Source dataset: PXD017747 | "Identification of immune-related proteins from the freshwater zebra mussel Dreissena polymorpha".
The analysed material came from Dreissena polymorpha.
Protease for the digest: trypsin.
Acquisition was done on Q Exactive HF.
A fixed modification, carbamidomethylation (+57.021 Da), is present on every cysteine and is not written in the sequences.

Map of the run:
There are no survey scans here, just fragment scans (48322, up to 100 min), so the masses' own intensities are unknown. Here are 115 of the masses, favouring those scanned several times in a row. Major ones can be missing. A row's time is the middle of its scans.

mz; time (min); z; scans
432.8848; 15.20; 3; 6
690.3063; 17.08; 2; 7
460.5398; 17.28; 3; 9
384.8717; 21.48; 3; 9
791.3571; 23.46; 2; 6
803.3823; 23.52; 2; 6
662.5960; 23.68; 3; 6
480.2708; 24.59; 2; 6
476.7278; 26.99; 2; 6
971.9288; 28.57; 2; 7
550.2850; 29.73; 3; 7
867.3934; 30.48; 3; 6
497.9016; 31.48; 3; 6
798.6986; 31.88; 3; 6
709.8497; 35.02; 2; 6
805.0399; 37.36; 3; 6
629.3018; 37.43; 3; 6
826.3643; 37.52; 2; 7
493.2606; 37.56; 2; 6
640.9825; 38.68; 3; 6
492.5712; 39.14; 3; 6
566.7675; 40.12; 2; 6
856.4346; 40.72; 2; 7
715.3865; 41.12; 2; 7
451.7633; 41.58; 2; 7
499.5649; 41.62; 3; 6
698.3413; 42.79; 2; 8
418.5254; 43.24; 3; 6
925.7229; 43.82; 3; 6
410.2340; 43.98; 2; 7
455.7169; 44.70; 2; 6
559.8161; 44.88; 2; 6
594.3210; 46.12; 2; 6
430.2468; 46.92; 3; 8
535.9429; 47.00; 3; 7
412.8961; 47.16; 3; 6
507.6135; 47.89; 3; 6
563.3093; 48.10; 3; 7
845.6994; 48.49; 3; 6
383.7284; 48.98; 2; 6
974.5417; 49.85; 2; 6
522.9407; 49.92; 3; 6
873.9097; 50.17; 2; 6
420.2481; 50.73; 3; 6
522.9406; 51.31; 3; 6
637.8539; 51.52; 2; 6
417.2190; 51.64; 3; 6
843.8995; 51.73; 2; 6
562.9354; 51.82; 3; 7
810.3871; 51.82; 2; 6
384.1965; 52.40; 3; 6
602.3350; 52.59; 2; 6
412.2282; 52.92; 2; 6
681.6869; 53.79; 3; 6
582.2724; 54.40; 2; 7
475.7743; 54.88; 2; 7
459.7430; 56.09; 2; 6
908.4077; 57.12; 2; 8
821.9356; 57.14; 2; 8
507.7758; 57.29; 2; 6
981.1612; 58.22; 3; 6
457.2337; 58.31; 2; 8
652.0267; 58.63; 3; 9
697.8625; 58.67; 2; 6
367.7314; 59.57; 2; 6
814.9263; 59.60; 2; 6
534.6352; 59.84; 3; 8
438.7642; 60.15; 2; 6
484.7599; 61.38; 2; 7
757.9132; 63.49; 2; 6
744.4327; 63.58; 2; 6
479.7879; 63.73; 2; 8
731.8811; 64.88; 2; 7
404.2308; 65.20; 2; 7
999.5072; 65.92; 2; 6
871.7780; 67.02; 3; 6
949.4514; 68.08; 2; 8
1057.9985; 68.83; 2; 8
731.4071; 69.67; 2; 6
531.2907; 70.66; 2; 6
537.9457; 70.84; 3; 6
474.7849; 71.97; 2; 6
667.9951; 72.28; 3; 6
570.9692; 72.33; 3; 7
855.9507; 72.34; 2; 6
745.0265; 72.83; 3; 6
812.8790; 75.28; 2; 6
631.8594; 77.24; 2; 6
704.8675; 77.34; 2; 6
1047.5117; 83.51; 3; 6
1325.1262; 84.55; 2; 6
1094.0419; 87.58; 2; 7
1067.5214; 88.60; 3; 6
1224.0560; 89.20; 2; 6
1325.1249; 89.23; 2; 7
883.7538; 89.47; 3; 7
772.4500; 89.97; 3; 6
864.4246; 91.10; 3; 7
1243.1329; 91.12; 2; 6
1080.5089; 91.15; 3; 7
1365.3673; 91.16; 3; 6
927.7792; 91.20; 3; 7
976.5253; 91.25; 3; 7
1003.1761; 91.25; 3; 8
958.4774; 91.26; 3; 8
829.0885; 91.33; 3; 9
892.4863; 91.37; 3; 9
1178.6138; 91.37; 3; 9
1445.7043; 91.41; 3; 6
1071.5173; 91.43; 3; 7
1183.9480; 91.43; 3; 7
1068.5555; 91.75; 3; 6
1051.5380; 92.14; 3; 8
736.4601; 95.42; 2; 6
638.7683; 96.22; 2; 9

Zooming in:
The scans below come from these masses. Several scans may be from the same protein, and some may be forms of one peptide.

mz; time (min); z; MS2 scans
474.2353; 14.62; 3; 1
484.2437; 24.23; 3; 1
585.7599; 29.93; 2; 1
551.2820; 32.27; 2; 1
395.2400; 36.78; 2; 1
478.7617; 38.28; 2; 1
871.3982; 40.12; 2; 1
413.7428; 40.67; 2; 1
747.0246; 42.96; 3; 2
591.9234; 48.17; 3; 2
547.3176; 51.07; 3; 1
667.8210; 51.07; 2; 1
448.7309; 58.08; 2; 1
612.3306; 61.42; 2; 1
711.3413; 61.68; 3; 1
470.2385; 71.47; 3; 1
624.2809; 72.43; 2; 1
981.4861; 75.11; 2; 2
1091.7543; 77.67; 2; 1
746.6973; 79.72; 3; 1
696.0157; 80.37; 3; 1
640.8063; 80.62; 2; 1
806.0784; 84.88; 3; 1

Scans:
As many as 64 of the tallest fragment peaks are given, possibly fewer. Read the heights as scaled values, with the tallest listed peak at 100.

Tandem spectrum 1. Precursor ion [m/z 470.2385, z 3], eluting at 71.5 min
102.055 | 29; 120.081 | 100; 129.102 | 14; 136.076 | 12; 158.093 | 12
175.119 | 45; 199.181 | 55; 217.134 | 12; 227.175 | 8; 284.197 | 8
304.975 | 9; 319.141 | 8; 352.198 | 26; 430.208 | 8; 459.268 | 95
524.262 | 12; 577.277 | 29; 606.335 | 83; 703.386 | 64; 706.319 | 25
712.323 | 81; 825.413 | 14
Best candidate: KWDFEPFGNIR
Assignment confidence: 0.99
Assigned peaks: [(120.081, "imm(F)"), (459.268, "y_4"), (606.335, "y_5"), (703.386, "y_6"), (175.119, "y_1"), (102.055, "imm(E)"), (577.277, "b_4"), (352.198, "y_6++"), (706.319, "b_5"), (158.093, "b_2++"), (319.141, "int(FGN)"), (430.208, "b_3")]

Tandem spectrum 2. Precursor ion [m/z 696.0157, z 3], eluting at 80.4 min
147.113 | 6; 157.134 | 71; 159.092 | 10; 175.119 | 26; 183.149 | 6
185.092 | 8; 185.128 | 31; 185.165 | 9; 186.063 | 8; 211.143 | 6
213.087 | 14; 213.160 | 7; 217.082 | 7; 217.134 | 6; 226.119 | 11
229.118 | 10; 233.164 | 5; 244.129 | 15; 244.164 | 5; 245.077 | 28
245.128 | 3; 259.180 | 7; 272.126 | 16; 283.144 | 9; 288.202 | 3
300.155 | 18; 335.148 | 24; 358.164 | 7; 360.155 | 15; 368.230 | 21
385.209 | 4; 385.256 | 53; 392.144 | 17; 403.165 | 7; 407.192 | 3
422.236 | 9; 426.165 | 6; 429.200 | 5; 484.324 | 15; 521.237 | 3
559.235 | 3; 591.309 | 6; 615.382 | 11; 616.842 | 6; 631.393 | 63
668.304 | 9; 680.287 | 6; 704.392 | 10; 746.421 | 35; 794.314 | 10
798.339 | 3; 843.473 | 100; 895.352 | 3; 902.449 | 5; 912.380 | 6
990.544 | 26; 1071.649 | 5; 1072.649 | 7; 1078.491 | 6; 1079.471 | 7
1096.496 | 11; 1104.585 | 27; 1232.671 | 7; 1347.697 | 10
Best candidate: ALDEFYDKNFPDFVPLR
Assignment confidence: 0.99
Assigned peaks: [(843.473, "y_7"), (157.134, "a_2"), (631.393, "y_5"), (385.256, "y_3"), (746.421, "y_6"), (185.128, "b_2"), (245.077, "int(DE)"), (1104.585, "y_9"), (175.119, "y_1"), (990.544, "y_8"), (368.230, "y_3-NH3"), (300.155, "b_3"), (392.144, "int(DEF)"), (360.155, "int(FPD)"), (244.129, "int(DK)"), (484.324, "y_4"), (213.087, "int(PD)"), (1096.496, "b_9"), (1347.697, "y_11"), (229.118, "int(LD)"), (422.236, "y_7++"), (185.092, "int(PD-CO)"), (217.082, "int(DE-CO)"), (1079.471, "b_9-NH3"), (1232.671, "y_10"), (211.143, "int(PL)"), (426.165, "int(FYD)"), (183.149, "int(PL-CO)"), (1078.491, "b_9-H2O"), (217.134, "int(FP-CO)"), (616.842, "y_10++"), (429.200, "b_4"), (407.192, "int(YDK)"), (521.237, "int(YDKN)"), (245.128, "int(FP)"), (288.202, "y_2")]

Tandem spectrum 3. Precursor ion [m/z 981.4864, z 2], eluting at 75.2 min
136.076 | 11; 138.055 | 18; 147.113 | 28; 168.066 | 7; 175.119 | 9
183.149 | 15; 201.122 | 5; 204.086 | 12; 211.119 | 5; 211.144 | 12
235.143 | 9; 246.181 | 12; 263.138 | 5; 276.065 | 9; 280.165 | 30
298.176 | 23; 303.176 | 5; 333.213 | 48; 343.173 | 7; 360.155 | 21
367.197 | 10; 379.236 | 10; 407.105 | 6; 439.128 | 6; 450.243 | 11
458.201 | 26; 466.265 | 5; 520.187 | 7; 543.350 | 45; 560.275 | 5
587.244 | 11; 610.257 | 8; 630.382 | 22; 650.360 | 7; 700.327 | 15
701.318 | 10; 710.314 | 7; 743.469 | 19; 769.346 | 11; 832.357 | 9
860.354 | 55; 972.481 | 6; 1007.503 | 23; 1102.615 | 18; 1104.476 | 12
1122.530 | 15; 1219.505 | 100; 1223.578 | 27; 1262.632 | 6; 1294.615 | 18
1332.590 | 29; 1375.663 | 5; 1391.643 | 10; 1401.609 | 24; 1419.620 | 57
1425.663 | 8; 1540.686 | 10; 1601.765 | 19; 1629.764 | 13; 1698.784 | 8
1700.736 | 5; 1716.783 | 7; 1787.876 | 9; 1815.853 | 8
Best candidate: ARDDELCPFDISPISVK
Assignment confidence: 0.99
Assigned peaks: [(1219.505, "b_10"), (1419.620, "b_12"), (860.354, "b_7"), (333.213, "y_3"), (543.350, "y_5"), (280.165, "int(ISP-H2O)"), (1332.590, "b_11"), (147.113, "y_1"), (458.201, "b_4"), (1401.609, "b_12-H2O"), (298.176, "int(ISP)"), (630.382, "y_6"), (360.155, "int(PFD)"), (1601.765, "a_14"), (743.469, "y_7"), (1102.615, "y_10"), (700.327, "b_6"), (183.149, "int(PI-CO)"), (1629.764, "b_14"), (246.181, "y_2"), (1104.476, "b_9"), (211.144, "int(PI)"), (587.244, "b_5"), (832.357, "a_7"), (1698.784, "b_15-H2O"), (1815.853, "b_16"), (610.257, "b_10++"), (343.173, "b_3"), (710.314, "b_12++"), (520.187, "int(CPFD)"), (1716.783, "b_15"), (972.481, "precursor-H2O++"), (211.119, "b_2-NH3"), (560.275, "int(PFDIS)"), (201.122, "int(IS)")]

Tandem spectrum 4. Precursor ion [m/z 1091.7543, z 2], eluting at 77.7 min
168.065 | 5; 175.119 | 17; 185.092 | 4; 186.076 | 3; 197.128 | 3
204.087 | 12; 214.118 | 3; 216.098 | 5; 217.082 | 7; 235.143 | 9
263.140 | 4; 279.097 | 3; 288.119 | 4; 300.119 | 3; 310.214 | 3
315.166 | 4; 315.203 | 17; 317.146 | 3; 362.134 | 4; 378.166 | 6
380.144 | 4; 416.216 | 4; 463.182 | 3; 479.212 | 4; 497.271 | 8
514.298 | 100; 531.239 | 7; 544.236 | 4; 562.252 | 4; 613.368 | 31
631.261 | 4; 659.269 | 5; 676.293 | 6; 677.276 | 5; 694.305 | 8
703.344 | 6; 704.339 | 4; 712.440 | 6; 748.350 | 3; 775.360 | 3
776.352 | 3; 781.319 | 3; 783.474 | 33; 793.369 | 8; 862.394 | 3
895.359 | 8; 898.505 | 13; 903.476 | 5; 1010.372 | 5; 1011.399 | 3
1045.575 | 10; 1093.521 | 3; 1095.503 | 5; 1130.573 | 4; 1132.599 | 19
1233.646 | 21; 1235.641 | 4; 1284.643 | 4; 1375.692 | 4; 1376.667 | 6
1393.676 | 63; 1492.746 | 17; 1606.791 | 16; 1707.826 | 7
Best candidate: no reliable match

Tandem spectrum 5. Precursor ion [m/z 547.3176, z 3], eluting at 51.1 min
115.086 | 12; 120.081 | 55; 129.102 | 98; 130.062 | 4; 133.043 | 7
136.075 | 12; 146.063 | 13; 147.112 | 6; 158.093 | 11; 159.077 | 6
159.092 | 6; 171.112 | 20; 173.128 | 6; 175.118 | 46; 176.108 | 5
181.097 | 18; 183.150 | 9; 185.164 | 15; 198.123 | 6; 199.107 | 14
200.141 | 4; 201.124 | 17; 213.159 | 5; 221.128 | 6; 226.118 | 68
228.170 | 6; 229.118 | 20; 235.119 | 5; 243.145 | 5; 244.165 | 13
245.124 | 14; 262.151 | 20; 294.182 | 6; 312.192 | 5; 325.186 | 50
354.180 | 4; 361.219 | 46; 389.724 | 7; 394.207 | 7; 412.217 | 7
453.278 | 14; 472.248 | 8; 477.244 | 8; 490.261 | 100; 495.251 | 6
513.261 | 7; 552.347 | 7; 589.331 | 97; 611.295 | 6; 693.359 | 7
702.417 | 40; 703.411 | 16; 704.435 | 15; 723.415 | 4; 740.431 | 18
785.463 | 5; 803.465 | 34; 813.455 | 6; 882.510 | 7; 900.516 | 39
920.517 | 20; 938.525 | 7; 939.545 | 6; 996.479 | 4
Best candidate: KVPQVSTPTLVEVSR
Assignment confidence: 0.99
Assigned peaks: [(490.261, "y_4"), (589.331, "y_5"), (226.118, "int(PQ)"), (325.186, "int(VPQ)"), (175.118, "y_1"), (361.219, "y_3"), (702.417, "y_6"), (900.516, "y_8"), (803.465, "y_7"), (262.151, "y_2"), (920.517, "b_9-H2O"), (229.118, "int(VE)"), (171.112, "int(TP-CO)"), (181.097, "int(TP-H2O)"), (740.431, "b_7"), (201.124, "int(VE-CO)"), (185.164, "int(LV-CO)"), (245.124, "y_2-NH3"), (199.107, "int(TP)"), (453.278, "b_4"), (158.093, "y_1-NH3"), (472.248, "y_4-H2O"), (882.510, "y_8-H2O"), (938.525, "b_9"), (412.217, "int(PQVS)"), (552.347, "b_5"), (228.170, "b_2"), (294.182, "int(PTL-H2O)"), (198.123, "int(PQ-CO)"), (312.192, "int(PTL)"), (213.159, "int(LV)"), (785.463, "y_7-H2O")]

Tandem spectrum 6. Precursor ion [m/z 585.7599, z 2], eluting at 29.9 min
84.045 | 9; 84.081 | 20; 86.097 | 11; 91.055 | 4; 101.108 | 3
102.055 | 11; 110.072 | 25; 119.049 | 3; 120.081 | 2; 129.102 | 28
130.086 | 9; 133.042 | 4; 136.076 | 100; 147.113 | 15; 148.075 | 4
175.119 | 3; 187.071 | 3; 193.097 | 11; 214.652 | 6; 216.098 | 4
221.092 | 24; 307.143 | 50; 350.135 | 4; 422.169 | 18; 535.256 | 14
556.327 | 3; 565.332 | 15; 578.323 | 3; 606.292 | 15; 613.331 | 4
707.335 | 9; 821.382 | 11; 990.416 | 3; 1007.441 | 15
Best candidate: YGENTALDCK
Assignment confidence: 0.99
Assigned peaks: [(136.076, "imm(Y)"), (307.143, "y_2"), (129.102, "y_1-H2O"), (221.092, "b_2"), (84.081, "imm(K-NH3)"), (422.169, "y_3"), (147.113, "y_1"), (1007.441, "y_9"), (606.292, "y_5"), (535.256, "y_4"), (102.055, "imm(E)"), (193.097, "a_2"), (821.382, "y_7"), (86.097, "imm(L/I)"), (84.045, "imm(E-H2O)"), (130.086, "y_1-NH3"), (707.335, "y_6"), (133.042, "imm(C(cam))"), (216.098, "int(NT)"), (350.135, "b_3"), (990.416, "y_9-NH3"), (187.071, "int(GE)"), (101.108, "imm(K)")]

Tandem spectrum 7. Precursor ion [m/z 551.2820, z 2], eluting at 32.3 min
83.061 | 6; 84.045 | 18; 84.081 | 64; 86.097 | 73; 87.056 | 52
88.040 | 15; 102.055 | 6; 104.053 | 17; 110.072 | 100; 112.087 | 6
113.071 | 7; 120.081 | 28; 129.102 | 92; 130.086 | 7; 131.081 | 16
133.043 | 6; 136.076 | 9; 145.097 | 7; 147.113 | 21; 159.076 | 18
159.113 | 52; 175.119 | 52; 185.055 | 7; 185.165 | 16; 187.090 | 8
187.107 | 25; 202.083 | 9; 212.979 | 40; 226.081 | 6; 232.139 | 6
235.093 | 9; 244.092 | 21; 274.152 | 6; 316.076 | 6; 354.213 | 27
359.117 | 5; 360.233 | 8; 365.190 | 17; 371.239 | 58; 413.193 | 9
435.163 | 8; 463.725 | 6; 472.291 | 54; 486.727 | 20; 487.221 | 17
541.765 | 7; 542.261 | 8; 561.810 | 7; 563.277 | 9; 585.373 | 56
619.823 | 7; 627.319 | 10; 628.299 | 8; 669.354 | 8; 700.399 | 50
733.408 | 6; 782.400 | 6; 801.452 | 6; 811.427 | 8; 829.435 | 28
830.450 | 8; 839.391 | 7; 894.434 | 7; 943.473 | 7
Best candidate: ASNEDLTPVR
Assignment confidence: 0.99
Assigned peaks: [(86.097, "imm(L/I)"), (371.239, "y_3"), (585.373, "y_5"), (472.291, "y_4"), (175.119, "y_1"), (87.056, "imm(N)"), (700.399, "y_6"), (829.435, "y_7"), (354.213, "y_3-NH3"), (159.076, "b_2"), (84.045, "imm(E-H2O)"), (131.081, "a_2"), (88.040, "imm(D)"), (811.427, "y_7-H2O"), (943.473, "y_8"), (102.055, "imm(E)"), (112.087, "imm(R-NH3)"), (463.725, "y_8-NH3++"), (359.117, "int(NED)")]

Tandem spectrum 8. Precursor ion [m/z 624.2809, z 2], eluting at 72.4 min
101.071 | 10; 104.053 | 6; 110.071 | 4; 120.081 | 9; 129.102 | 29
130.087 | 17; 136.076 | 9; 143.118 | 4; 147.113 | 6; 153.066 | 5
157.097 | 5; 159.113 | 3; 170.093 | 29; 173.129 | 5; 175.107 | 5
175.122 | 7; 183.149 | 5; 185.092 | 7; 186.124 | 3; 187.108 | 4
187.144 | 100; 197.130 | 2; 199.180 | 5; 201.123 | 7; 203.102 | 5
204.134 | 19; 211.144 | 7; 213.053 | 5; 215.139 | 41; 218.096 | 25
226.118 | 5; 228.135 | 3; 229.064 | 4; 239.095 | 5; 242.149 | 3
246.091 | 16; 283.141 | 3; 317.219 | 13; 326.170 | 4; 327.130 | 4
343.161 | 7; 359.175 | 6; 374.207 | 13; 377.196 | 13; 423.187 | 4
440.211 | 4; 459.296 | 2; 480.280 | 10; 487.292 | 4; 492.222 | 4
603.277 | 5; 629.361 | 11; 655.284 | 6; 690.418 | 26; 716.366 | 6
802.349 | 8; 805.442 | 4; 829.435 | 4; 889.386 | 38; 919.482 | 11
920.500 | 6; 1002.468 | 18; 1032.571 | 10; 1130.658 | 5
Best candidate: NMISFYDMAR
Assignment confidence: 0.99
Assigned peaks: [(889.386, "y_7"), (218.096, "a_2"), (1002.468, "y_8"), (246.091, "b_2"), (377.196, "y_3"), (120.081, "imm(F)"), (136.076, "imm(Y)"), (802.349, "y_6"), (359.175, "b_3"), (655.284, "y_5"), (104.053, "imm(M)"), (492.222, "y_4"), (229.064, "b_2-NH3")]

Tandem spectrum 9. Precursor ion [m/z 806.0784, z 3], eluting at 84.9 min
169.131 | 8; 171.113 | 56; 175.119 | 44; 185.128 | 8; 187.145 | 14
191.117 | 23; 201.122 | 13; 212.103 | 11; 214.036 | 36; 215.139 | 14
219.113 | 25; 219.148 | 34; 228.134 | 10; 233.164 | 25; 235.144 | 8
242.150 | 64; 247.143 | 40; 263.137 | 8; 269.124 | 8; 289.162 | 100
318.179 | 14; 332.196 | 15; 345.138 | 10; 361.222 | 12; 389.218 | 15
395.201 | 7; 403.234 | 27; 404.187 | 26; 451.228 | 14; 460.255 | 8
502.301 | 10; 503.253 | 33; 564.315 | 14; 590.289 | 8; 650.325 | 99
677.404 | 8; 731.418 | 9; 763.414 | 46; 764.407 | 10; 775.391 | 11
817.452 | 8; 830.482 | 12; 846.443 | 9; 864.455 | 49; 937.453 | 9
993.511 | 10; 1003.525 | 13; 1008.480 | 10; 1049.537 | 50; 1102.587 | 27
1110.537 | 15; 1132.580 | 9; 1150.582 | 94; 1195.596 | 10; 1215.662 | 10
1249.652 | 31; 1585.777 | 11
Best candidate: AVAFLASDAASYVTGQTLFVDGGR
Assignment confidence: 0.99
Assigned peaks: [(289.162, "y_3"), (650.325, "y_6"), (1150.582, "y_11"), (242.150, "b_3"), (171.113, "b_2"), (1049.537, "y_10"), (864.455, "y_8"), (763.414, "y_7"), (175.119, "y_1"), (503.253, "y_5"), (1249.652, "y_12"), (403.234, "int(AFLA)"), (404.187, "y_4"), (219.113, "int(AF)"), (191.117, "int(AF-CO)"), (332.196, "int(AFL)"), (389.218, "b_4"), (215.139, "int(TL)"), (187.145, "int(TL-CO)"), (201.122, "int(VT)"), (361.222, "a_4"), (775.391, "b_8"), (502.301, "b_5"), (345.138, "int(ASDA)"), (1132.580, "y_11-H2O"), (846.443, "b_9"), (235.144, "int(YV-CO)"), (185.128, "int(LA)"), (263.137, "int(YV)")]
Another precursor seems to contribute: VFAFYVYNAQLVADSSIFHVK (3+), giving b_2 247.143, b_3 318.179, y_7 817.452, y_9 1003.525, y_10 1102.587

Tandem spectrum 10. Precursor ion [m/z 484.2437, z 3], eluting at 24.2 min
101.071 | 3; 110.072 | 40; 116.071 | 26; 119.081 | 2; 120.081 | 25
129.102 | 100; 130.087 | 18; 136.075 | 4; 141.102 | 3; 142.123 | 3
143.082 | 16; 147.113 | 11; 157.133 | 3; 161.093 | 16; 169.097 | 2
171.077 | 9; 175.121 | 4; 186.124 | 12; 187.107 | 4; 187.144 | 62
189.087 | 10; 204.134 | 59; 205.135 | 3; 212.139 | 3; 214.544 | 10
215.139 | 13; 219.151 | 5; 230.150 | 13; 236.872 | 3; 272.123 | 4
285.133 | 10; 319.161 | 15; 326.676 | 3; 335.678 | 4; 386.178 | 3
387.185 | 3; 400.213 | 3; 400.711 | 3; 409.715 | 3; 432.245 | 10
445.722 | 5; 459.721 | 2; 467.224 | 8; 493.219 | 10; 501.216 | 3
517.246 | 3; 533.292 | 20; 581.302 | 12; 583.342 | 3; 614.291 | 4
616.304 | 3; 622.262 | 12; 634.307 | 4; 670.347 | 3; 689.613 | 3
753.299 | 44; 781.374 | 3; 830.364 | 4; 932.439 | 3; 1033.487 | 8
Best candidate: STTKTDFHTLDGK
Assignment confidence: 0.99
Assigned peaks: [(129.102, "y_1-H2O"), (187.144, "int(TL-CO)"), (204.134, "y_2"), (110.072, "imm(H)"), (120.081, "imm(F)"), (533.292, "y_5"), (130.087, "y_1-NH3"), (161.093, "a_2"), (319.161, "y_3"), (215.139, "int(TL)"), (230.150, "int(TK)"), (186.124, "y_2-H2O"), (581.302, "y_10++"), (147.113, "y_1"), (189.087, "b_2"), (432.245, "y_4"), (285.133, "int(FH)"), (171.077, "b_2-H2O"), (1033.487, "y_9"), (467.224, "int(HTLD)"), (272.123, "b_3-H2O"), (187.107, "y_2-NH3"), (634.307, "b_6"), (335.678, "y_6++"), (670.347, "y_6"), (326.676, "y_6-H2O++"), (781.374, "b_7"), (932.439, "y_8"), (212.139, "int(TK-H2O)"), (400.213, "b_4-H2O"), (387.185, "int(TLDG)"), (616.304, "b_6-H2O"), (517.246, "y_9++"), (459.721, "b_8++")]

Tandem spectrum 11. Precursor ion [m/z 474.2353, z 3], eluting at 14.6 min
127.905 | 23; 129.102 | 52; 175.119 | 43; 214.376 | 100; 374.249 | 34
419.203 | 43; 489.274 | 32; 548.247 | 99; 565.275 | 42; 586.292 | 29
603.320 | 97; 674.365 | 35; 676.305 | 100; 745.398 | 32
Best candidate: RFDEQAANDKAR
Assignment confidence: 0.99
Assigned peaks: [(676.305, "b_5"), (548.247, "b_4"), (603.320, "y_5"), (419.203, "b_3"), (175.119, "y_1"), (674.365, "y_6"), (374.249, "y_3"), (745.398, "y_7"), (489.274, "y_4"), (586.292, "y_5-NH3")]

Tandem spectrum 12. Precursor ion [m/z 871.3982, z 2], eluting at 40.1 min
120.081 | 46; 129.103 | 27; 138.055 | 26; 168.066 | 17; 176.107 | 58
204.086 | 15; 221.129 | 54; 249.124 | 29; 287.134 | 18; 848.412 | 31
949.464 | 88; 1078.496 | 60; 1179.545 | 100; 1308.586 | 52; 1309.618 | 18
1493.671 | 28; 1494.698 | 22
Best candidate: FTGQETETSQTRDEL
Assignment confidence: 0.90
Assigned peaks: [(1179.545, "y_10"), (949.464, "y_8"), (1078.496, "y_9"), (221.129, "a_2"), (1308.586, "y_11"), (120.081, "imm(F)"), (848.412, "y_7"), (249.124, "b_2"), (1493.671, "y_13"), (287.134, "int(TGQ)")]

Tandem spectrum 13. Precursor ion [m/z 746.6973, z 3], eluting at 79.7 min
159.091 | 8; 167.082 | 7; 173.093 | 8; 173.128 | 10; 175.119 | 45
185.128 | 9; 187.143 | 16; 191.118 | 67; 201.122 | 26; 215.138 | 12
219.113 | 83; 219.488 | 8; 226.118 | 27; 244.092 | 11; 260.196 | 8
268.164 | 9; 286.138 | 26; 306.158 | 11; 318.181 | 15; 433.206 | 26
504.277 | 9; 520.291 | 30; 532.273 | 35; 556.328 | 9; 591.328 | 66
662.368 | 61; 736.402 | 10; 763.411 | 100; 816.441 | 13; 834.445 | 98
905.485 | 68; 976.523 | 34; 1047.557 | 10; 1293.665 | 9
Best candidate: AFVDVNEEGTEAAAATAATIMR
Assignment confidence: 0.99
Assigned peaks: [(763.411, "y_7"), (834.445, "y_8"), (219.113, "b_2"), (905.485, "y_9"), (191.118, "a_2"), (591.328, "y_5"), (662.368, "y_6"), (175.119, "y_1"), (532.273, "b_5"), (976.523, "y_10"), (520.291, "y_4"), (433.206, "b_4"), (187.143, "int(TI-CO)"), (318.181, "b_3"), (816.441, "y_8-H2O"), (215.138, "int(TI)"), (306.158, "y_2"), (244.092, "int(NE)"), (1047.557, "y_11"), (173.093, "int(AT)")]

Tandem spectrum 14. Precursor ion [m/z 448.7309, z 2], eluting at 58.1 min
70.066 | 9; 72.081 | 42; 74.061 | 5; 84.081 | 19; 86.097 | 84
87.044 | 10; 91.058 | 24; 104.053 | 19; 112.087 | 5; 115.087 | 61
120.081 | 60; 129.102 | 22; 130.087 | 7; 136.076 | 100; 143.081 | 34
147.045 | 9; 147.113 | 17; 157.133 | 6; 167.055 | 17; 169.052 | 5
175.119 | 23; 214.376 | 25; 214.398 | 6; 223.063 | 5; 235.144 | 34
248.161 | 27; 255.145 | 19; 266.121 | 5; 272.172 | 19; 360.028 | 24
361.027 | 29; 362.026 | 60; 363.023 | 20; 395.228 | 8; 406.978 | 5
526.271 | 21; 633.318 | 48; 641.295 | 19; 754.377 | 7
Best candidate: AALDMFTK
Assignment confidence: 0.99
Assigned peaks: [(86.097, "imm(L/I)"), (115.087, "a_2"), (120.081, "imm(F)"), (143.081, "b_2"), (248.161, "y_2"), (129.102, "y_1-H2O"), (526.271, "y_4"), (84.081, "imm(K-NH3)"), (641.295, "y_5"), (104.053, "imm(M)"), (147.113, "y_1"), (395.228, "y_3"), (754.377, "y_6"), (130.087, "y_1-NH3"), (74.061, "imm(T)")]

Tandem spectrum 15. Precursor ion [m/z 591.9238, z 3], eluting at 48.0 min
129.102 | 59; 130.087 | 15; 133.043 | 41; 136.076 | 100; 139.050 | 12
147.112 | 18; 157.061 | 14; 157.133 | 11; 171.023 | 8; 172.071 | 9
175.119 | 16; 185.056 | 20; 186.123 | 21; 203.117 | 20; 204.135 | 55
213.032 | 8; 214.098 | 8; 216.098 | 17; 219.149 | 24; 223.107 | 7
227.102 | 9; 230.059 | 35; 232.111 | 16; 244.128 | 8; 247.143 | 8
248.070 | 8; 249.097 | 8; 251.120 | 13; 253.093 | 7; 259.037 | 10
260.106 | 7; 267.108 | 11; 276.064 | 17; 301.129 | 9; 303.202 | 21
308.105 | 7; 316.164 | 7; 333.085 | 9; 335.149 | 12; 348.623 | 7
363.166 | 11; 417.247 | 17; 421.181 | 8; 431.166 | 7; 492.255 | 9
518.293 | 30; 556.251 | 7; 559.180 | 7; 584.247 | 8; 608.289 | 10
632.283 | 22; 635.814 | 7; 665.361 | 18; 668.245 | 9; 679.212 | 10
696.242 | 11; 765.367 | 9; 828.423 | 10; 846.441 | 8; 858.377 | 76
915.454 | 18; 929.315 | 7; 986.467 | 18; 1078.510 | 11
Best candidate: unassigned

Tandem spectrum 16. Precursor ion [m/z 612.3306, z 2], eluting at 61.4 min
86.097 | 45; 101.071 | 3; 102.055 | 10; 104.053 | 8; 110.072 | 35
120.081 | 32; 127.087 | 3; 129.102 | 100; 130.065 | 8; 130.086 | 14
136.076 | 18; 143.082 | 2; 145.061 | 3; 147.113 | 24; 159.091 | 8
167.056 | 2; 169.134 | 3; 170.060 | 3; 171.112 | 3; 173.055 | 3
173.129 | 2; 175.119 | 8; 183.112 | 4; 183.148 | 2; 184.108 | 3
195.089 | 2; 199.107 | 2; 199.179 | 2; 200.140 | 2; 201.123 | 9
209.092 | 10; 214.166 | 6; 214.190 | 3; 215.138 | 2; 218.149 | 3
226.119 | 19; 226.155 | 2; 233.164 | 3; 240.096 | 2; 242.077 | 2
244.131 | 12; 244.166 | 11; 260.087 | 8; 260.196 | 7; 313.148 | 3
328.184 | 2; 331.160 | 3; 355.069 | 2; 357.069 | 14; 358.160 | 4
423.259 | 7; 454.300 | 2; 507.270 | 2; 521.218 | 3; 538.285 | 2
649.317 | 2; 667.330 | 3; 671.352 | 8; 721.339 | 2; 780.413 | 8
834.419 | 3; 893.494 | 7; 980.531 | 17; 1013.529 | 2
Best candidate: DKSILEDYIK
Assignment confidence: 0.99
Assigned peaks: [(129.102, "y_1-H2O"), (86.097, "imm(L/I)"), (147.113, "y_1"), (226.119, "b_2-H2O"), (136.076, "imm(Y)"), (980.531, "y_8"), (130.086, "y_1-NH3"), (244.131, "b_2"), (102.055, "imm(E)"), (780.413, "y_6"), (893.494, "y_7"), (423.259, "y_3"), (260.196, "y_2"), (358.160, "int(LED)"), (331.160, "b_3"), (667.330, "y_5"), (313.148, "b_3-H2O"), (649.317, "y_5-H2O"), (538.285, "y_4")]

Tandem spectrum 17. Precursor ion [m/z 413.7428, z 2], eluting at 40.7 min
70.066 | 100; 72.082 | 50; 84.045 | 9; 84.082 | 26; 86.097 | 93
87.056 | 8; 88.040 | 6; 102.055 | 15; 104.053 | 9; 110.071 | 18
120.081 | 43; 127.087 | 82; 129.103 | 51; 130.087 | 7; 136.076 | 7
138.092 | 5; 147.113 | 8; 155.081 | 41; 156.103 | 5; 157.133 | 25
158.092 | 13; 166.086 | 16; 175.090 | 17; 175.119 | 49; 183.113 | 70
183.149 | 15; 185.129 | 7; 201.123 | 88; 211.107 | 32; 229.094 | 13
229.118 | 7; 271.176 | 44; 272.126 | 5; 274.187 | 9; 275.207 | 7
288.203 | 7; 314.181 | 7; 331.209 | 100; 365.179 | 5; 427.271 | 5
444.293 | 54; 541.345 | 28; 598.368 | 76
Best candidate: EVGPLGVR
Assignment confidence: 0.99
Assigned peaks: [(70.066, "imm(P)"), (331.209, "y_3"), (86.097, "imm(L/I)"), (201.123, "a_2"), (127.087, "int(GP-CO)"), (598.368, "y_6"), (444.293, "y_4"), (72.082, "imm(V)"), (175.119, "y_1"), (271.176, "y_5++"), (155.081, "int(GP)"), (211.107, "b_2-H2O"), (541.345, "y_5"), (102.055, "a_1"), (158.092, "y_1-NH3"), (274.187, "y_2"), (84.045, "imm(E-H2O)"), (229.118, "b_2"), (314.181, "y_3-NH3"), (365.179, "b_4-H2O"), (427.271, "y_4-NH3")]

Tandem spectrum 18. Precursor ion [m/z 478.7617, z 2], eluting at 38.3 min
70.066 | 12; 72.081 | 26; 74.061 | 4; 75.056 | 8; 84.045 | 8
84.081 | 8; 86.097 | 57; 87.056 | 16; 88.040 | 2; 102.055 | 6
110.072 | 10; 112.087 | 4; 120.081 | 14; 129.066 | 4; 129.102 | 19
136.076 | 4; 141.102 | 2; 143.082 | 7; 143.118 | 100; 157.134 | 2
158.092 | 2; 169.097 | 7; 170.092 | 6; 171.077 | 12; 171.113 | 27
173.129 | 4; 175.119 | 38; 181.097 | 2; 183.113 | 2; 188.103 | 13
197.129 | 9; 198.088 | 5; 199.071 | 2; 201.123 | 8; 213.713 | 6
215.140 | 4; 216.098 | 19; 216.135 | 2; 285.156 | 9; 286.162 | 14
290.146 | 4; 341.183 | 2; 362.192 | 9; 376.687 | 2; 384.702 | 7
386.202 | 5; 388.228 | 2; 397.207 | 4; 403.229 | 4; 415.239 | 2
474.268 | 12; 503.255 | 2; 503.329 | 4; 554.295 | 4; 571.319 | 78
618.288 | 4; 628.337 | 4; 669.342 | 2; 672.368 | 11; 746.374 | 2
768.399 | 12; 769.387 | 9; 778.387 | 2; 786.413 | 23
Best candidate: GINTPALDR
Assignment confidence: 0.99
Assigned peaks: [(143.118, "a_2"), (571.319, "y_5"), (86.097, "imm(L/I)"), (175.119, "y_1"), (171.113, "b_2"), (786.413, "y_7"), (216.098, "int(NT)"), (87.056, "imm(N)"), (286.162, "y_5++"), (188.103, "int(NT-CO)"), (474.268, "y_4"), (70.066, "imm(P)"), (768.399, "y_7-H2O"), (672.368, "y_6"), (769.387, "y_7-NH3"), (285.156, "b_3"), (384.702, "y_7-H2O++"), (169.097, "int(PA)"), (198.088, "int(NT-H2O)"), (386.202, "b_4"), (554.295, "b_6"), (74.061, "imm(T)"), (397.207, "int(PALD)"), (290.146, "y_2"), (403.229, "y_3"), (112.087, "imm(R-NH3)"), (141.102, "int(PA-CO)"), (88.040, "imm(D)"), (158.092, "y_1-NH3")]

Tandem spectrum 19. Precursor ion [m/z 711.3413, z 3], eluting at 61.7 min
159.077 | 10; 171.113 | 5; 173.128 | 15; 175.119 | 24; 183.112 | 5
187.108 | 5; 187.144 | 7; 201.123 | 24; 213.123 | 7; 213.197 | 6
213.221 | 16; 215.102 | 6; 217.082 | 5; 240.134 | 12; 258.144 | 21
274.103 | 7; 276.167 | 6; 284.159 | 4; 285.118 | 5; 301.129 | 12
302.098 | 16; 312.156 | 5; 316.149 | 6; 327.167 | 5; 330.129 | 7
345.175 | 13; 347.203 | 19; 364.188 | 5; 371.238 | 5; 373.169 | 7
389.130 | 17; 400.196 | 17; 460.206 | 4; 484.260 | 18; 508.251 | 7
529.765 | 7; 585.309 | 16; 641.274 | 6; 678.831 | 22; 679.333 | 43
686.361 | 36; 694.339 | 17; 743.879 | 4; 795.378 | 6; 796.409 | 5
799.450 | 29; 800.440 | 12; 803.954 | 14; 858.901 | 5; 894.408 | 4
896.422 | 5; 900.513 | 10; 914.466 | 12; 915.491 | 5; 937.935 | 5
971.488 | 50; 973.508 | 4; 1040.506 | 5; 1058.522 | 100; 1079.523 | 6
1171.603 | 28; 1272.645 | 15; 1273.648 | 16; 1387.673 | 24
Best candidate: SGLSADDVDTLSGDITTHATR
Assignment confidence: 0.99
Assigned peaks: [(1058.522, "y_10"), (971.488, "y_9"), (686.361, "y_6"), (799.450, "y_7"), (1171.603, "y_11"), (175.119, "y_1"), (201.123, "int(LS)"), (1387.673, "y_13"), (258.144, "b_3"), (347.203, "y_3"), (484.260, "y_4"), (694.339, "y_13++"), (389.130, "int(SADD)"), (585.309, "y_5"), (302.098, "int(ADD)"), (1273.648, "y_12 M+1"), (173.128, "int(LS-CO)"), (1272.645, "y_12"), (345.175, "b_4"), (914.466, "y_8"), (240.134, "b_3-H2O"), (159.077, "int(SA)"), (330.129, "int(DDV)"), (274.103, "int(SAD)"), (529.765, "y_10++"), (373.169, "int(LSGD)"), (215.102, "int(DV)"), (276.167, "y_2"), (316.149, "int(VDT)"), (183.112, "int(LS-H2O)"), (171.113, "int(GL)"), (1040.506, "y_10-H2O"), (217.082, "int(DT)"), (187.108, "int(DV-CO)"), (327.167, "b_4-H2O"), (937.935, "y_18++"), (858.901, "y_16++"), (743.879, "y_14++"), (894.408, "y_17++")]

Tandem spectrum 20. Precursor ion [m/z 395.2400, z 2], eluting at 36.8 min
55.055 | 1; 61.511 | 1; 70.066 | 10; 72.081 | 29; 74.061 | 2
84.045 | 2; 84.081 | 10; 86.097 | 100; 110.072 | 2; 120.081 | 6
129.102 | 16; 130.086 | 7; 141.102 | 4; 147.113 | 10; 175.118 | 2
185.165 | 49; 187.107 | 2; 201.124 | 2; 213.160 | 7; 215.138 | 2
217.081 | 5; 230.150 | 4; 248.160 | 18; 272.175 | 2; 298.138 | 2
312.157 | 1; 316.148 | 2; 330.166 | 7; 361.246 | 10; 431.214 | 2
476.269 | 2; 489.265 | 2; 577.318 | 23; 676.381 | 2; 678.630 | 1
Best candidate: LVTDLTK
Assignment confidence: 0.95
Assigned peaks: [(86.097, "imm(L/I)"), (185.165, "a_2"), (72.081, "imm(V)"), (577.318, "y_5"), (248.160, "y_2"), (129.102, "y_1-H2O"), (147.113, "y_1"), (361.246, "y_3"), (84.081, "imm(K-NH3)"), (330.166, "int(TDL)"), (130.086, "y_1-NH3"), (213.160, "b_2"), (217.081, "int(TD)"), (230.150, "y_2-H2O"), (676.381, "y_6"), (215.138, "int(LT)"), (316.148, "int(VTD)"), (201.124, "int(VT)"), (74.061, "imm(T)"), (476.269, "y_4"), (431.214, "int(TDLT)"), (298.138, "int(VTD-H2O)"), (312.157, "int(TDL-H2O)")]

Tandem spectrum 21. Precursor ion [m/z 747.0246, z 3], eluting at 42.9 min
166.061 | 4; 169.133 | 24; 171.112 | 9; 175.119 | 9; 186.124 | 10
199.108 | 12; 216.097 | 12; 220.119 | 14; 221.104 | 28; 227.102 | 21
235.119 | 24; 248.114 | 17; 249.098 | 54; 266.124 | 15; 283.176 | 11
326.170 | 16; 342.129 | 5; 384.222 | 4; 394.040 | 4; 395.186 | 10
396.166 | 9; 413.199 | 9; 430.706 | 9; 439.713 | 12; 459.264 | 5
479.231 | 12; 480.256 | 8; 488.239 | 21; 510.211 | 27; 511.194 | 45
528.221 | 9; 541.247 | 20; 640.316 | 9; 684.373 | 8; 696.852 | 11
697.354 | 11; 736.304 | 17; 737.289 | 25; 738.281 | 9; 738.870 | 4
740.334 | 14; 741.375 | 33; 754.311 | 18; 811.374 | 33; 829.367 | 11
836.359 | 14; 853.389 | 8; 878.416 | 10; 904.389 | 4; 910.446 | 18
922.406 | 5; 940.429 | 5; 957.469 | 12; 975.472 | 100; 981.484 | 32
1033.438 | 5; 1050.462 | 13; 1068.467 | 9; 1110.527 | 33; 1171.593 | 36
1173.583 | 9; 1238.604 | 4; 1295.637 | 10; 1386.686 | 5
Best candidate: unknown

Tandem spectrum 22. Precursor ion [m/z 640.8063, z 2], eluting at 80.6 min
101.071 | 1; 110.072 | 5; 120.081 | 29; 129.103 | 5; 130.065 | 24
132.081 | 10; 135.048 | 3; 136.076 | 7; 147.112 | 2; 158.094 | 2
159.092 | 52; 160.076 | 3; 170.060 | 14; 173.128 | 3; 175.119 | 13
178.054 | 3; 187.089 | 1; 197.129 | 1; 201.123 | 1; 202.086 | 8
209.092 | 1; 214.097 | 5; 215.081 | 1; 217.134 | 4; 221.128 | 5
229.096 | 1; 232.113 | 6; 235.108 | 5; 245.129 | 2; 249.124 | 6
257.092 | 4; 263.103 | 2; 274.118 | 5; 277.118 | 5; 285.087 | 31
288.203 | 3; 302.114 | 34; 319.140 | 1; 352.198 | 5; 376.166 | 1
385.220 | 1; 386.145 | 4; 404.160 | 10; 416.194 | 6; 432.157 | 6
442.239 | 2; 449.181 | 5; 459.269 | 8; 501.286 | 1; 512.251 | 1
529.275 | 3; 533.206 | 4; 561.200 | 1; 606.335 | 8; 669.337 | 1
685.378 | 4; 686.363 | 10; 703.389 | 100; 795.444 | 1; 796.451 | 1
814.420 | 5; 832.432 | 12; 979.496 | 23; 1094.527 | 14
Compared with scan 1, the neutral mass is about 128.10 Da lighter. Shared peaks include that scan's y_1, y_4, y_5, y_6 and y_6++. Moved by the same mass: scan 1's b_3 to 302.114 (b_2 here), b_4 to 449.181 (b_3 here).
Best candidate: WDFEPFGNIR
Assignment confidence: 0.99
Assigned peaks: [(703.389, "y_6"), (159.092, "imm(W)"), (302.114, "b_2"), (120.081, "imm(F)"), (979.496, "y_8"), (1094.527, "y_9"), (175.119, "y_1"), (832.432, "y_7"), (686.363, "y_6-NH3"), (459.269, "y_4"), (606.335, "y_5"), (249.124, "int(FE-CO)"), (416.194, "int(PFGN)"), (449.181, "b_3"), (274.118, "a_2"), (277.118, "int(FE)"), (352.198, "y_6++"), (235.108, "int(DF-CO)"), (814.420, "y_7-H2O"), (217.134, "int(PF-CO)"), (529.275, "int(PFGNI)"), (288.203, "y_2"), (263.103, "int(DF)"), (442.239, "y_4-NH3"), (158.094, "y_1-NH3"), (245.129, "int(PF)"), (385.220, "y_3-NH3"), (319.140, "int(FGN)")]

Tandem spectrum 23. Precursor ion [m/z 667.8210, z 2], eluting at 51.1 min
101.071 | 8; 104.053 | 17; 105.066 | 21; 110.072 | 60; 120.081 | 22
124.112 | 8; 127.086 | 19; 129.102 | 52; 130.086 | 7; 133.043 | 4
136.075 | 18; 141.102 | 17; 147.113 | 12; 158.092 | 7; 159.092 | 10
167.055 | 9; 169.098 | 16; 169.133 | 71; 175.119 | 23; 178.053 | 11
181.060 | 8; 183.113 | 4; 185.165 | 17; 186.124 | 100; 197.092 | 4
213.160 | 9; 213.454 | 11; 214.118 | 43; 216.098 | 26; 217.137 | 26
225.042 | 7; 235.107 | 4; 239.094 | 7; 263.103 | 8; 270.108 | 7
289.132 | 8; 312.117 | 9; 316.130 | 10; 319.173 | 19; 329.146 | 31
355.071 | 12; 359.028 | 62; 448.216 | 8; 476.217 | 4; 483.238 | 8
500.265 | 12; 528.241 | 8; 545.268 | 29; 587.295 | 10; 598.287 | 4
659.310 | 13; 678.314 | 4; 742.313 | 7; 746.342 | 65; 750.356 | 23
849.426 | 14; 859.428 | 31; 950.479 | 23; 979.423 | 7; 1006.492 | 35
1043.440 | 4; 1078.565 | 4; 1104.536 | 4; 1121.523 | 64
Best candidate: NVDFISNPEGSR
Assignment confidence: 0.99
Assigned peaks: [(186.124, "a_2"), (746.342, "y_7"), (1121.523, "y_10"), (214.118, "b_2"), (1006.492, "y_9"), (859.428, "y_8"), (329.146, "b_3"), (545.268, "y_5"), (175.119, "y_1"), (120.081, "imm(F)"), (319.173, "y_3"), (659.310, "y_6"), (312.117, "b_3-NH3"), (448.216, "y_4"), (263.103, "int(DF)"), (528.241, "y_5-NH3"), (158.092, "y_1-NH3"), (235.107, "int(DF-CO)"), (197.092, "b_2-NH3"), (476.217, "b_4")]

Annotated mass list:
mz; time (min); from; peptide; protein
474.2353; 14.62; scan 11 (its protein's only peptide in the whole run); RFDEQAANDKAR; HMG box domain-containing protein (A0A9D4JQ96) (rests on one peptide)
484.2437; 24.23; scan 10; STTKTDFHTLDGK; Serpin domain-containing protein (A0A9D4HR26)
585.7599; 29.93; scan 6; YGENTALDCK; a variant or close relative of Serpin domain-containing protein (A0A9D4HR26)
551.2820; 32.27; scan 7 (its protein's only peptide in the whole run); ASNEDLTPVR; Homogentisate 1,2-dioxygenase (A0A9D4CKA8) (rests on one peptide)
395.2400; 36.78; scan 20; LVTDLTK; ALB of Bos taurus, a contaminant
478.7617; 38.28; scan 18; GINTPALDR; H(+)-transporting two-sector ATPase (A0A9D3YIE1)
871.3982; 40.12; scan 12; FTGQETETSQTRDEL; a variant or close relative of Serpin domain-containing protein (A0A9D4HR26)
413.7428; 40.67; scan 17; EVGPLGVR; Uncharacterized protein (A0A9D4FAA5)
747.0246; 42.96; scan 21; not assigned; -
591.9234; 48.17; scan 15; not assigned; -
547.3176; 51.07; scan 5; KVPQVSTPTLVEVSR; ALB of Bos taurus, a contaminant
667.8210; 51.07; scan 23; NVDFISNPEGSR; Serpin domain-containing protein (A0A9D4HR26)
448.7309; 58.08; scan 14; AALDMFTK; Uncharacterized protein (A0A9D4FAA5)
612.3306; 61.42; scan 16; DKSILEDYIK; Serpin domain-containing protein (A0A9D4HR26)
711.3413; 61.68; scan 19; SGLSADDVDTLSGDITTHATR; Uncharacterized protein (A0A9D4FAA5)
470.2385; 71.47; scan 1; KWDFEPFGNIR; H(+)-transporting two-sector ATPase (A0A9D3YIE1)
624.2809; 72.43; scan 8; NMISFYDMAR; H(+)-transporting two-sector ATPase (A0A9D3YIE1)
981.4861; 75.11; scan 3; ARDDELCPFDISPISVK; Alpha-macroglobulin-like TED domain-containing protein (A0A9D4NPS0)
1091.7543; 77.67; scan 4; not assigned; -
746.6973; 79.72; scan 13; AFVDVNEEGTEAAAATAATIMR; Serpin domain-containing protein (A0A9D4HR26)
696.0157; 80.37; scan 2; ALDEFYDKNFPDFVPLR; H(+)-transporting two-sector ATPase (A0A9D3YIE1)
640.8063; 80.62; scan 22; WDFEPFGNIR; H(+)-transporting two-sector ATPase (A0A9D3YIE1)
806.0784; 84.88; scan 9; AVAFLASDAASYVTGQTLFVDGGR; Uncharacterized protein (A0A9D4FAA5)

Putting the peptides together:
- Scans 1, 2, 8, 18 and 22: 5 peptides of H(+)-transporting two-sector ATPase (DPMN_076051, A0A9D3YIE1). These scans cover residues 126-134, 137-147, 465-481 and 548-557 of its 622 residues.
- Scans 5 and 20: 2 peptides of Albumin (ALB, P02769, Bos taurus), a common contaminant. These scans cover residues 257-263 and 437-451 of its 607 residues.
- Scans 6, 10, 12, 13, 16 and 23: 6 peptides of Serpin domain-containing protein (DPMN_055935, A0A9D4HR26) or of its close relatives.
- Scans 9, 14, 17 and 19: 4 peptides of Uncharacterized protein (DPMN_146427, A0A9D4FAA5). These scans cover residues 53-73, 162-169, 174-181 and 233-256 of its 272 residues.